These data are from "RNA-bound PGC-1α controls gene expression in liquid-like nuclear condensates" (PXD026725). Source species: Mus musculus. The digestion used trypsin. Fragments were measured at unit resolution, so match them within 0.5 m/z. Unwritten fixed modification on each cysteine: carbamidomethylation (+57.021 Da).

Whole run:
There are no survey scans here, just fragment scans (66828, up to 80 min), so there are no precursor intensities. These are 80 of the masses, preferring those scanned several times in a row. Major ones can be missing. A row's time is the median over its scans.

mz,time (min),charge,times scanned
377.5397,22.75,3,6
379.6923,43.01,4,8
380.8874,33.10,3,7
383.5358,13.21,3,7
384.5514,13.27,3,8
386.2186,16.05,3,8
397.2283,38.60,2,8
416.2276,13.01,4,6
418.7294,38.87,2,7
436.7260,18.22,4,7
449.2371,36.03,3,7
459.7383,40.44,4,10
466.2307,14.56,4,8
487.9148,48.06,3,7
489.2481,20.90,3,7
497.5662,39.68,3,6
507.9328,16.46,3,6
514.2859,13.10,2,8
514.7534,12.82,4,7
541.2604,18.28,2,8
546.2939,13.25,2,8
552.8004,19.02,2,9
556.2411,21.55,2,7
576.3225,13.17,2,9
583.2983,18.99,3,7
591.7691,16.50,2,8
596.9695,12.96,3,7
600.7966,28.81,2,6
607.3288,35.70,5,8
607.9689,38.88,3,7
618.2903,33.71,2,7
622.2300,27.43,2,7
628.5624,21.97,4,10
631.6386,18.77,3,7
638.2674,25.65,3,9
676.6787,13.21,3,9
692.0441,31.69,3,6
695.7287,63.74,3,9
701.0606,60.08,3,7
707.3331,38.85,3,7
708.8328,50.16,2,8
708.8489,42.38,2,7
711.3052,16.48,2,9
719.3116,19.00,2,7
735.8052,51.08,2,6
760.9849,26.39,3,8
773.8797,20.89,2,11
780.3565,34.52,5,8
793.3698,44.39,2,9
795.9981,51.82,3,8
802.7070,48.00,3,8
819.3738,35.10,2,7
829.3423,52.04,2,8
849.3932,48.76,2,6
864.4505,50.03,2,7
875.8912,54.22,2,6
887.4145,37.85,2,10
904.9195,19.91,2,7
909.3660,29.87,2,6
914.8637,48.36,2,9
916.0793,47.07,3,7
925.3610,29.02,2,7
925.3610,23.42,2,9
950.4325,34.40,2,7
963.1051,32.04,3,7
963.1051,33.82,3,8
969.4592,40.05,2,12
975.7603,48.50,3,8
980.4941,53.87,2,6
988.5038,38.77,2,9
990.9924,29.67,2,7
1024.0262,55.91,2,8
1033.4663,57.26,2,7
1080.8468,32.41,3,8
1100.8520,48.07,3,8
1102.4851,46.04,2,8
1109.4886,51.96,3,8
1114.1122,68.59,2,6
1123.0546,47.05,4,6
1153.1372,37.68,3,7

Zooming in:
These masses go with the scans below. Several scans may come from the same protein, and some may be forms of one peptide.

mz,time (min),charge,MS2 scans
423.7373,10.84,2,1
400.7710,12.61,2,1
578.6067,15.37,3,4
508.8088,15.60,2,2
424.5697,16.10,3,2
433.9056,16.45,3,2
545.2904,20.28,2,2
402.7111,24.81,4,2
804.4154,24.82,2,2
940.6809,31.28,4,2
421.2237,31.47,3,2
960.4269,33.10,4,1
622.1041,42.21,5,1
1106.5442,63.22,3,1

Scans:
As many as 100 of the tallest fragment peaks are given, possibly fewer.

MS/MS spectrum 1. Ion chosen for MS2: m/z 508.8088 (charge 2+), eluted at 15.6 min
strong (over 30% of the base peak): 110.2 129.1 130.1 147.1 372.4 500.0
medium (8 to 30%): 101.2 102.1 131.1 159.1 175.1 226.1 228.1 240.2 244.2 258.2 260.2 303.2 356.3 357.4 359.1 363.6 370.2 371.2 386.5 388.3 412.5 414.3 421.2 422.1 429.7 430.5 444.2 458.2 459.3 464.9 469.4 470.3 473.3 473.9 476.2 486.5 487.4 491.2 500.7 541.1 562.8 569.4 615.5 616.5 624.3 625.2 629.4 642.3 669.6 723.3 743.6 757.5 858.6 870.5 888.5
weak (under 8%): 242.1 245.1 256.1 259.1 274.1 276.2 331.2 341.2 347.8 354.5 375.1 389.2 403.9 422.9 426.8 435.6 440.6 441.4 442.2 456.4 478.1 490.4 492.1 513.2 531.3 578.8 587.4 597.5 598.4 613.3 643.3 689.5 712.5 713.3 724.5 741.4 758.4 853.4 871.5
Assigned peaks: y1 = 147.1, y2 = 260.2, y3 = 388.3, y4 = 487.4, y5 = 615.5, y6 = 743.6, y6^2 = 372.4, y7 = 858.6, y8^2 = 473.3, b2 = 159.1, b3 = 274.1, b6 = 629.4, b7 = 757.5, b8 = 870.5, y1-H2O = 129.1, y2-H2O = 242.1, y5-H2O = 597.5, b3-H2O = 256.1, prec-H2O^2 = 500.0, y5 isotope = 616.5, b7 isotope = 758.4, b8 isotope = 871.5
ID: ASDKKVQIK 99%
Protein: Non-histone chromosomal protein HMG-14 (Hmgn1, P18608)

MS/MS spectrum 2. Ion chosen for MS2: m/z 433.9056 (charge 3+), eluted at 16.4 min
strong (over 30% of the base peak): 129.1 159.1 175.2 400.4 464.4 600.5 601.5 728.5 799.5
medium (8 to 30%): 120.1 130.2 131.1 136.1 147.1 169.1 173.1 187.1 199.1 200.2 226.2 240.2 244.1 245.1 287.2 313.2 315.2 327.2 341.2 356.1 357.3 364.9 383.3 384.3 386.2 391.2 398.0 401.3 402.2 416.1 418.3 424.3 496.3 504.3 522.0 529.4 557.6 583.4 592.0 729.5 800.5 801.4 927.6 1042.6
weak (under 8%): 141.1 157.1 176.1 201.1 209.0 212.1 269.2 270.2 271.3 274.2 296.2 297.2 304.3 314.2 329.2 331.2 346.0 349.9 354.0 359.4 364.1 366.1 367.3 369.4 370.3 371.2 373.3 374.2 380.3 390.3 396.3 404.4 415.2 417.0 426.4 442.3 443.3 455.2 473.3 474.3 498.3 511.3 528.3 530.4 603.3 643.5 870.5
Assigned peaks: y1 = 175.2, y3 = 400.4, y4 = 529.4, y5 = 600.5, y6 = 728.5, y6^2 = 364.9, y7 = 799.5, y8 = 870.5, y9 = 927.6, y9^2 = 464.4, y10 = 1042.6, y10^2 = 522.0, y11^2 = 557.6, b2 = 187.1, b4 = 373.3, b9^2 = 386.2, y3-NH3 = 383.3, y4-H2O = 511.3, y5-NH3 = 583.4, y12-H2O^2 = 592.0, b3-H2O = 240.2, a2 = 159.1, a5 = 402.2, y3 isotope = 401.3, y4 isotope = 530.4, y6 isotope = 729.5, y7 isotope = 800.5
ID: VSADGAAKAEPKR 99%
Protein: Non-histone chromosomal protein HMG-14 (Hmgn1, P18608)

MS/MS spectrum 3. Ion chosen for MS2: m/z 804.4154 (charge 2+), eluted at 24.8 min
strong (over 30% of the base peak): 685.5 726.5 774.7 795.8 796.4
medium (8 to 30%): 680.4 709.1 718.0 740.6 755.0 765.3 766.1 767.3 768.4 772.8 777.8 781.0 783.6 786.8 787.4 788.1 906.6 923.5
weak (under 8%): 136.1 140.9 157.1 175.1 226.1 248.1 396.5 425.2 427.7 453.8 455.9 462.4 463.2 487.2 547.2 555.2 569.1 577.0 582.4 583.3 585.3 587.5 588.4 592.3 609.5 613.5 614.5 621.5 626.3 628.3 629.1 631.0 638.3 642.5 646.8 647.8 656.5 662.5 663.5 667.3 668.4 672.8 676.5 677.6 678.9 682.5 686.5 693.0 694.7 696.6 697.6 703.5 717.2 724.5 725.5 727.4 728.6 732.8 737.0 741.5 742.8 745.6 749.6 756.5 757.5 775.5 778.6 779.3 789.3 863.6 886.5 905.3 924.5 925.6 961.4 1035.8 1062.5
Assigned peaks: y1 = 175.1, y3 = 425.2, y5 = 583.3, y6 = 680.4, y8 = 923.5, y13^2 = 726.5, b6 = 685.5, y8-NH3 = 906.6, b6-H2O = 667.3, b6-NH3 = 668.4, prec-H2O^2 = 795.8, imm Y = 136.1, b6 isotope = 686.5, y8 isotope = 924.5
ID: RNVLSDSRPASYSR 95%
Protein: Coronin-1B (Coro1b, Q9WUM3)

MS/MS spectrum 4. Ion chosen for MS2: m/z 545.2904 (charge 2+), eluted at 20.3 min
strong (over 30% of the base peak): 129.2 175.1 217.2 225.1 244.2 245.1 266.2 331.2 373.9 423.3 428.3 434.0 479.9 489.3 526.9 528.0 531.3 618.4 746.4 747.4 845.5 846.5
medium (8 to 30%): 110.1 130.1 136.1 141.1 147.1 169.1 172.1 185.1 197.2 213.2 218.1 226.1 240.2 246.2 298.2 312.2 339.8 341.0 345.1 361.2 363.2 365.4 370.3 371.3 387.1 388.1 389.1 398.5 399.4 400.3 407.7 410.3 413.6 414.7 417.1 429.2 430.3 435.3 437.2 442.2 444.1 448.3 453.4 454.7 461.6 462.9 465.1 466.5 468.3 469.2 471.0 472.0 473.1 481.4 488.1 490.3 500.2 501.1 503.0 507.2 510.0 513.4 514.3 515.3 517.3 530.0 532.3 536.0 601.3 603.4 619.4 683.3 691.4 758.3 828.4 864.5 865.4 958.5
Assigned peaks: y1 = 175.1, y3 = 361.2, y4 = 489.3, y5 = 618.4, y6 = 746.4, y6^2 = 373.9, y7 = 845.5, y7^2 = 423.3, y8 = 958.5, y8^2 = 479.9, b5 = 601.3, y7-NH3 = 828.4, a2 = 217.2, y5 isotope = 619.4, y6 isotope = 747.4, y7 isotope = 846.5
ID: MLVKEQGER 99%
Protein: Coronin-1B (Coro1b, Q9WUM3)

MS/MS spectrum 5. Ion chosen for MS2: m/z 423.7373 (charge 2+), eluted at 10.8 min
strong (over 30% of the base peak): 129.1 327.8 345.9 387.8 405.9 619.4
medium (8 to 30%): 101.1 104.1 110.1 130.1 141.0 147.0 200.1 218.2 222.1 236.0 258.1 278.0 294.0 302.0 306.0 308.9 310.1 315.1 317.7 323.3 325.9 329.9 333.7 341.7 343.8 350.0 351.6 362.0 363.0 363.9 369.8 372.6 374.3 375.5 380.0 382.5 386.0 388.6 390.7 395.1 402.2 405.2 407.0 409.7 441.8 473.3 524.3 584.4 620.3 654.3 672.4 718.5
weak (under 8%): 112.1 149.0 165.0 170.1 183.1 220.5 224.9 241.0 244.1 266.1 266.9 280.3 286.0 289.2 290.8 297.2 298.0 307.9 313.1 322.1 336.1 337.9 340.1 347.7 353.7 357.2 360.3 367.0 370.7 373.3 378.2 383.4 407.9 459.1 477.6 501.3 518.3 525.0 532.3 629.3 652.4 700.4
Assigned peaks: y1 = 147.0, y2 = 218.2, y3 = 289.2, y4 = 345.9, y7 = 619.4, y8 = 718.5, b3 = 315.1, b5 = 501.3, b7 = 629.3, y1-H2O = 129.1, b3-H2O = 297.2, b3-NH3 = 298.0, a1 = 101.1, a2 or y2-H2O = 200.1, y7 isotope = 620.3
ID: KVSADGAAK 99%
Protein: Non-histone chromosomal protein HMG-14 (Hmgn1, P18608)

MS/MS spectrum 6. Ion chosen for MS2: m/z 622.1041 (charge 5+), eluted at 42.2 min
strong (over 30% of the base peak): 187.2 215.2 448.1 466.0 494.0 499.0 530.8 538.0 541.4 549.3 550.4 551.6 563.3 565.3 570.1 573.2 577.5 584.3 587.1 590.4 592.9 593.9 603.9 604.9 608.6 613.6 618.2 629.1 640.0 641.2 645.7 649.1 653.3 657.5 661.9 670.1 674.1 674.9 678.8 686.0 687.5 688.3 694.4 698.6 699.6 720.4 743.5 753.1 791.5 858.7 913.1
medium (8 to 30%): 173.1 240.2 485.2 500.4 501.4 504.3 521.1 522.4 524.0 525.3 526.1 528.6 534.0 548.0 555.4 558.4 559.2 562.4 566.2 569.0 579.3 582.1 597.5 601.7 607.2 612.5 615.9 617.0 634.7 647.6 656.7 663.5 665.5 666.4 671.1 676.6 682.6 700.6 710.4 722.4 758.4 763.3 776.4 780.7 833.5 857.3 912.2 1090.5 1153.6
Assigned peaks: none made
ID: no reliable match

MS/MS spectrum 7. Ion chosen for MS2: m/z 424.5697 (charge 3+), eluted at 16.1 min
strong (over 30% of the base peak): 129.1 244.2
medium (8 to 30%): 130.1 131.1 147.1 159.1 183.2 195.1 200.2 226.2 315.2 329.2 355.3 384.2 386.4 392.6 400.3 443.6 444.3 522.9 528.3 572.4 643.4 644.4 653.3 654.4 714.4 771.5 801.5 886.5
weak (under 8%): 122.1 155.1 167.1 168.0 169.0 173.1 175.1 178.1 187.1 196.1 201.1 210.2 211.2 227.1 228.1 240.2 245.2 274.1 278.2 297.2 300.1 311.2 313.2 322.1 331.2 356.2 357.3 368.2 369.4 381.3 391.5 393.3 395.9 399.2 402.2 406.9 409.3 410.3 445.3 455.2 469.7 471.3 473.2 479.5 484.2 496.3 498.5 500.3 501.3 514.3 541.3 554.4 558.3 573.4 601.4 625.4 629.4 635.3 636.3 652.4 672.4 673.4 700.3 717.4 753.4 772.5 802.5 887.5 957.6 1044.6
Relative to scan 5, the neutral mass is about 425.23 Da heavier. Shared peaks include scan 5's b5, b7 and y1. Moved by the same mass: that scan's y2 to 643.4 (y6 here), y3 to 714.4 (y7 here), y4 to 771.5 (y8 here), y7 to 1044.6 (y11 here).
Assigned peaks: y1 = 147.1, y2 = 244.2, y4 = 444.3, y5 = 572.4, y6 = 643.4, y7 = 714.4, y8 = 771.5, y9 = 886.5, y9^2 = 443.6, y10 = 957.6, y11 = 1044.6, y11^2 = 522.9, b5 = 501.3, b6 = 558.3, b7 = 629.4, b8 = 700.3, y1-H2O = 129.1, y2-H2O = 226.2, y3-H2O = 355.3, b2-H2O = 210.2, b3-H2O = 297.2, b4-H2O = 368.2, b5-NH3 = 484.2, a2 = 200.2, b3 or b7^2 = 315.2, y8^2 or b4 = 386.4, y4 isotope = 445.3, y5 isotope = 573.4, y6 isotope = 644.4, y8 isotope = 772.5, y9 isotope = 887.5
ID: KVSADGAAKAEPK 99%
Protein: Non-histone chromosomal protein HMG-14 (Hmgn1, P18608)

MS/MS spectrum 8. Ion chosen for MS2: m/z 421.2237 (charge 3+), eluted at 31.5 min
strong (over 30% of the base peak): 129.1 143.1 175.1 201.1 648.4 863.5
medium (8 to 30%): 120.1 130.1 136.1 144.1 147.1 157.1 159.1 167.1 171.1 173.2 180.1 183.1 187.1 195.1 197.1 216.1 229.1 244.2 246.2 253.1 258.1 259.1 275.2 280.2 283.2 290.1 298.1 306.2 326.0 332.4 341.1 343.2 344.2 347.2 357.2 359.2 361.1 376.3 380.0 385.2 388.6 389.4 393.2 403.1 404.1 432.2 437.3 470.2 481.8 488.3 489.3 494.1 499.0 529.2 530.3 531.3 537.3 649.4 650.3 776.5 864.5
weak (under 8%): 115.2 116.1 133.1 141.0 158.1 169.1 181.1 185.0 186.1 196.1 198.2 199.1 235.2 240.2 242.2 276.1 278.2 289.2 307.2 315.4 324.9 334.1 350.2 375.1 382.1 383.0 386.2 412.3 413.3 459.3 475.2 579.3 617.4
Assigned peaks: y1 = 175.1, y2 = 246.2, y3 = 359.2, y4 = 488.3, y5 = 648.4, y5^2 = 324.9, y6 = 776.5, y7 = 863.5, y7^2 = 432.2, y8^2 = 481.8, b2 = 171.1, a2 = 143.1, y5 isotope = 649.4, y7 isotope = 864.5
ID: GLEVSKCEIAR 99%
Protein: Coronin-1B (Coro1b, Q9WUM3)

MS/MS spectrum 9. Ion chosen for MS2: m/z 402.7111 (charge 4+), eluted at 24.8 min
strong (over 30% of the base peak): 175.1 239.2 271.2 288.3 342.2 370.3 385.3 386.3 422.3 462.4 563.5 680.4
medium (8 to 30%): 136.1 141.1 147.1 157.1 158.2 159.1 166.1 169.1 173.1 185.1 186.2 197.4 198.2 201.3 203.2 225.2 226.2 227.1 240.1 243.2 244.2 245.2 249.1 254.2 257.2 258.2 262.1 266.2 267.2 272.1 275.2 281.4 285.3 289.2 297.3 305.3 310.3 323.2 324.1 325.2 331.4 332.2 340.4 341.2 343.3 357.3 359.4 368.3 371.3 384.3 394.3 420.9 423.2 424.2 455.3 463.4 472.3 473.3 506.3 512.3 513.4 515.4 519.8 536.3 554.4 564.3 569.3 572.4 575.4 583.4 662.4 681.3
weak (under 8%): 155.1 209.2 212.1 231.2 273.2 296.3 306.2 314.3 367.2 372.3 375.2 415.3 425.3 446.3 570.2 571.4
The same neutral mass as scan 3, at another charge and at about the same time. Shared peaks include scan 3's y1, y5 and y6.
Assigned peaks: y1 = 175.1, y2 = 262.1, y4 = 512.3, y5 = 583.4, y6 = 680.4, y8^2 = 462.4, y9^2 = 519.8, y10^2 = 563.5, b2 = 271.2, b3 = 370.3, a3 = 342.2, imm Y = 136.1, b3 isotope = 371.3, y6 isotope = 681.3
ID: RNVLSDSRPASYSR 99%
Protein: Coronin-1B (Coro1b, Q9WUM3)

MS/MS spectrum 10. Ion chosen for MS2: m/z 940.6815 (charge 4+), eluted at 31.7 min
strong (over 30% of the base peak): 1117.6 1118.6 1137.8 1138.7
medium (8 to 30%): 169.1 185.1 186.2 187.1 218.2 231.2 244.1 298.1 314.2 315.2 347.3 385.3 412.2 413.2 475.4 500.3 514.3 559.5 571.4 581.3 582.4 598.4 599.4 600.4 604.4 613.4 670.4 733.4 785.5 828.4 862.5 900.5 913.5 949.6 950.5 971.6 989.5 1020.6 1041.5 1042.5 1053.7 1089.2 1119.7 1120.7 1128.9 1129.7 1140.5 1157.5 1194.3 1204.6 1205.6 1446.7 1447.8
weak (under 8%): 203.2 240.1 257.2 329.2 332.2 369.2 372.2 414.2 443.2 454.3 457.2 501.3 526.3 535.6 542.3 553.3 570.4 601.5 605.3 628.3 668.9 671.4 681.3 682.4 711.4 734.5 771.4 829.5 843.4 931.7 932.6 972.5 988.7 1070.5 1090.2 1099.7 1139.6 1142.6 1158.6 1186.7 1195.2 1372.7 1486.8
Assigned peaks: y2 = 218.2, y3 = 347.3, y4 = 475.4, y5 = 604.4, y6 = 733.4, y7 = 862.5, y8 = 949.6, y9 = 1020.6, y10 = 1117.6, y10^2 = 559.5, y11 = 1204.6, y13 = 1446.7, y18^2 = 989.5, y21^2 = 1137.8, b2 = 186.2, b3 = 314.2, b4 = 385.3, b5 = 500.3, b6 = 599.4, b7 = 670.4, b8 = 785.5, b9 = 913.5, b10 = 1041.5, b11 = 1142.6, b13 = 1372.7, b22^2 = 1157.5, y3-H2O = 329.2, y10-H2O = 1099.7, b2-NH3 = 169.1, b6-H2O = 581.3, b6-NH3 = 582.4, a6 = 571.4, b5 isotope = 501.3, y5 isotope = 605.3, y8 isotope = 950.5, y10 isotope = 1118.6, y11 isotope = 1205.6, y13 isotope = 1447.8
ID: GKQADVADQQTTELPAEN[Deamidated]GETENQSPASEEEKEAK 85%
Protein: Non-histone chromosomal protein HMG-14 (Hmgn1, P18608)

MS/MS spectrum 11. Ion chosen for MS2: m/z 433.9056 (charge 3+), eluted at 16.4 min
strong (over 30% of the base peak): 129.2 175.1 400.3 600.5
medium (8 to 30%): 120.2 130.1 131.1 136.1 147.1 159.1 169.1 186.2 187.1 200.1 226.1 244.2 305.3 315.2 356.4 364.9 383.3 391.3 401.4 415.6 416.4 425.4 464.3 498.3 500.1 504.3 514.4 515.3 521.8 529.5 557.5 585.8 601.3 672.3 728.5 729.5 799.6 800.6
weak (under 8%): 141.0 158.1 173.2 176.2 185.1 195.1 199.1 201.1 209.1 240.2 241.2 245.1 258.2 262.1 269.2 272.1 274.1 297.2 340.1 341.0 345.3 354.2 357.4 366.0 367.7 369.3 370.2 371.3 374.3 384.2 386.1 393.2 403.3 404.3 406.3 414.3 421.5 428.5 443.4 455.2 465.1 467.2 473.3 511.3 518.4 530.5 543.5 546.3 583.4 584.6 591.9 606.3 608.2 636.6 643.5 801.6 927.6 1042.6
Same precursor as scan 2 and at about the same time. Recurring here: that scan's y6, y6^2, y7, y9, y9^2, y10, y10^2 and y11^2.
Assigned peaks: y1 = 175.1, y3 = 400.3, y4 = 529.5, y5 = 600.5, y6 = 728.5, y6^2 = 364.9, y7 = 799.6, y9 = 927.6, y9^2 = 464.3, y10 = 1042.6, y10^2 = 521.8, y11^2 = 557.5, b2 = 187.1, b3 = 258.2, y3-NH3 = 383.3, y4-H2O = 511.3, b2-H2O = 169.1, b3-H2O = 240.2, a2 = 159.1, y3 isotope = 401.4, y4 isotope = 530.5, y5 isotope = 601.3, y7 isotope = 800.6
ID: VSADGAAKAEPKR 99%
Protein: Non-histone chromosomal protein HMG-14 (Hmgn1, P18608)

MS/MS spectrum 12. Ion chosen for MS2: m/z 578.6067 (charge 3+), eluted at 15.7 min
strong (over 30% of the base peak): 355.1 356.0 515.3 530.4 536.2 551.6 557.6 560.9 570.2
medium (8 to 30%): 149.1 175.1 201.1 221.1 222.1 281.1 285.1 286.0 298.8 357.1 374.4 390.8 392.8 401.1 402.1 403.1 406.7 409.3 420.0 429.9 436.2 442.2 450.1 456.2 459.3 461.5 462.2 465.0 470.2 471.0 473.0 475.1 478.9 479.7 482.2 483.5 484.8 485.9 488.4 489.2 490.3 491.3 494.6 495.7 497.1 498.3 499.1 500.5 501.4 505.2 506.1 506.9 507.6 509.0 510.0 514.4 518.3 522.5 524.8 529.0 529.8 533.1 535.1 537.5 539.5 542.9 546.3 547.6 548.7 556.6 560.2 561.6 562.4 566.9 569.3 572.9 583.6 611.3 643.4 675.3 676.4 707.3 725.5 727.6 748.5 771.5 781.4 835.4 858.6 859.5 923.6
Assigned peaks: none made
ID: not identified

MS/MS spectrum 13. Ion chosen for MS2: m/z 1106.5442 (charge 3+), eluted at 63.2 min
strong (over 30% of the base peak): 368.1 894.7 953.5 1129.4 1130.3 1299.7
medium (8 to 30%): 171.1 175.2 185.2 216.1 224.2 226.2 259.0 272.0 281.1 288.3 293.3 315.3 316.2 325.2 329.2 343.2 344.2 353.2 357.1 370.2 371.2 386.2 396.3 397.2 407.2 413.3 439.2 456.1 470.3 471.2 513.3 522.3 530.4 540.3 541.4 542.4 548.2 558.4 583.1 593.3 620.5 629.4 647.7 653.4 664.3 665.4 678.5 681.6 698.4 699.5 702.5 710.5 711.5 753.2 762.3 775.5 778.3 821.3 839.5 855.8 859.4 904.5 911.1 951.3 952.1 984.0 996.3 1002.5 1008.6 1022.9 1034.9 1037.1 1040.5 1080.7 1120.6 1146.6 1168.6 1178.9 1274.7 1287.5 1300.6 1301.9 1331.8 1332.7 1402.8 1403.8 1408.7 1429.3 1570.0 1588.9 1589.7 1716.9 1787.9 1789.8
Assigned peaks: y1 = 175.2, y2 = 288.3, y6 = 775.5, y7 = 904.5, y9 = 1146.6, y10 = 1274.7, y11 = 1331.8, y12 = 1402.8, y14 = 1588.9, y16 = 1716.9, y17 = 1787.9, y17^2 = 894.7, y18^2 = 951.3, y19^2 = 1008.6, y20^2 = 1037.1, y21^2 = 1080.7, y22^2 = 1129.4, y23^2 = 1178.9, b3 = 216.1, b5-H2O = 386.2, y14 isotope = 1589.7
ID: SGASTATAVTDVPSGN[Deamidated]LAGAGEAGKLEEVMQELR 95%
Protein: Coronin-1B (Coro1b, Q9WUM3)

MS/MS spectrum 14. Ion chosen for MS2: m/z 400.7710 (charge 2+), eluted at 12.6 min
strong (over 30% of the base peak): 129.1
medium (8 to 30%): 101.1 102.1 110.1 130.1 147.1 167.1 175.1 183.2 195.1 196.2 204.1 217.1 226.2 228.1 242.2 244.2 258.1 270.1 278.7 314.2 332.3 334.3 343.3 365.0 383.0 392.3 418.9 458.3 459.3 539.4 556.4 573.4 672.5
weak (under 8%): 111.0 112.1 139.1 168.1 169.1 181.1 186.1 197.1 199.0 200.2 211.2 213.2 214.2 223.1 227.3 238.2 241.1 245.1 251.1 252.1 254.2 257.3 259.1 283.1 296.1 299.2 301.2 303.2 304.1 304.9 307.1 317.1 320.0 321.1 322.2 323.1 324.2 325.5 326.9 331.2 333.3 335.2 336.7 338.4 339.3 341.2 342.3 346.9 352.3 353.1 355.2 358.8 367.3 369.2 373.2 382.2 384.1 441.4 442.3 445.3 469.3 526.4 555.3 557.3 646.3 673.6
Assigned peaks: y1 = 147.1, y2 = 204.1, y3 = 332.3, y4 = 445.3, y5 = 573.4, y6 = 672.5, b2 = 228.1, b4 = 469.3, y1-H2O = 129.1, y3-H2O = 314.2, y5-NH3 = 556.4, b2-NH3 = 211.2, a1 = 101.1, y5-NH3 isotope = 557.3, y6 isotope = 673.6
ID: KVQIKGK 95%
Protein: Non-histone chromosomal protein HMG-14 (Hmgn1, P18608)

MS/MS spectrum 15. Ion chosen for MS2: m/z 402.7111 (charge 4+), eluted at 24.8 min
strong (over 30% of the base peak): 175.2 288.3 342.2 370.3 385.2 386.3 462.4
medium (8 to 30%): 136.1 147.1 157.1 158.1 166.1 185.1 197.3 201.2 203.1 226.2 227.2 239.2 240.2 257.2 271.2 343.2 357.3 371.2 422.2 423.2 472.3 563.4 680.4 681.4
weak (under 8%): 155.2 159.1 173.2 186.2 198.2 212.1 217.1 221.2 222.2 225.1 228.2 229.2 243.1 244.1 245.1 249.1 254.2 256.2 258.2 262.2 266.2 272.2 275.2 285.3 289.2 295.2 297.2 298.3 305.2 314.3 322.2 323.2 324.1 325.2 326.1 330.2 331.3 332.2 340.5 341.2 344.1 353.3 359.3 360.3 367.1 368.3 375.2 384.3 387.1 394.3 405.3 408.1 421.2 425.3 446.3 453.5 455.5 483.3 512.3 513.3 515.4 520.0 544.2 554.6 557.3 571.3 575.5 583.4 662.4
Same precursor as scan 9 and at about the same time. Recurring here: that scan's b2, b3, y1, y2, y4, y6, y8^2 and y10^2.
Assigned peaks: y1 = 175.2, y2 = 262.2, y3 = 425.3, y4 = 512.3, y6 = 680.4, y8^2 = 462.4, y10^2 = 563.4, b2 = 271.2, b3 = 370.3, b4 = 483.3, y1-H2O = 157.1, y1-NH3 = 158.1, a3 = 342.2, imm Y = 136.1, b3 isotope = 371.2, y6 isotope = 681.4
ID: RNVLSDSRPASYSR 99%
Protein: Coronin-1B (Coro1b, Q9WUM3)

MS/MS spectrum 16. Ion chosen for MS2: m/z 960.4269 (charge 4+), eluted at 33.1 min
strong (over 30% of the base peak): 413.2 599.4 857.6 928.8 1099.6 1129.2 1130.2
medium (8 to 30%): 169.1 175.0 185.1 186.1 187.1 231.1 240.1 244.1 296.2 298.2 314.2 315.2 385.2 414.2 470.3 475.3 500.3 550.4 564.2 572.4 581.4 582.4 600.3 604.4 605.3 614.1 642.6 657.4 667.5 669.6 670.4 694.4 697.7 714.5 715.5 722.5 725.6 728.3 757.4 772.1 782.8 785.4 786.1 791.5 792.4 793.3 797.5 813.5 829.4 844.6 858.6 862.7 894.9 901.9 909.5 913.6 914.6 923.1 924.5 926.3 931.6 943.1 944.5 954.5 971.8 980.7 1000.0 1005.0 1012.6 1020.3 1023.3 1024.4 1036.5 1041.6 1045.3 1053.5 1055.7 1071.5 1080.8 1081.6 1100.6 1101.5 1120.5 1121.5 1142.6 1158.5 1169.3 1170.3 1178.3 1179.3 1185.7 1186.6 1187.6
Against scan 10, this peptide measures about 78.98 Da heavier. Shared peaks include scan 10's b5, b6, b7, b9, b10, b11, y4 and y5.
Assigned peaks: y4 = 475.3, y5 = 604.4, y20^2 = 1129.2, b3 = 314.2, b4 = 385.2, b5 = 500.3, b6 = 599.4, b7 = 670.4, b9 = 913.6, b10 = 1041.6, b11 = 1142.6, y10-H3PO4 = 1099.6, b2-NH3 = 169.1, b3-H2O = 296.2, b6-H2O = 581.4, b6 isotope = 600.3
ID: GKQADVADQQTTELPAENGETENQSPAS[Phospho]EEEKEAK 55%; alternatively GKQADVADQQTTELPAENGETENQS[Phospho]PASEEEKEAK 30%
Protein: Non-histone chromosomal protein HMG-14 (Hmgn1, P18608)

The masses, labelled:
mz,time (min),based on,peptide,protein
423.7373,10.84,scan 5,KVSADGAAK,Hmgn1
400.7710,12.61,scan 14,KVQIKGK,Hmgn1
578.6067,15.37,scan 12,unknown,-
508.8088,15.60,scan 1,ASDKKVQIK,Hmgn1
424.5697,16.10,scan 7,KVSADGAAKAEPK,Hmgn1
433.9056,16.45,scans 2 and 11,VSADGAAKAEPKR,Hmgn1
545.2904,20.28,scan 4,MLVKEQGER,Coro1b
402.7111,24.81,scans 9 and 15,RNVLSDSRPASYSR,Coro1b
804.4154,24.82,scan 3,RNVLSDSRPASYSR,Coro1b
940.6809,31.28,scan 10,GKQADVADQQTTELPAEN[Deamidated]GETENQSPASEEEKEAK,Hmgn1
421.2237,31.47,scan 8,GLEVSKCEIAR,Coro1b
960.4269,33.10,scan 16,GKQADVADQQTTELPAENGETENQSPAS[Phospho]EEEKEAK (site uncertain),Hmgn1
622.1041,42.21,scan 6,unknown,-
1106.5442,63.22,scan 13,SGASTATAVTDVPSGN[Deamidated]LAGAGEAGKLEEVMQELR,Coro1b

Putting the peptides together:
- Scans 1, 2, 5, 7, 10, 11, 14 and 16: 6 peptides of Non-histone chromosomal protein HMG-14 (Hmgn1, P18608). These scans cover residues 5-18, 45-55 and 60-94 of its 96 residues.
- Scans 3, 4, 8, 9, 13 and 15: 4 peptides of Coronin-1B (Coro1b, Q9WUM3). These scans cover residues 326-336, 409-456 and 460-468 of its 484 residues.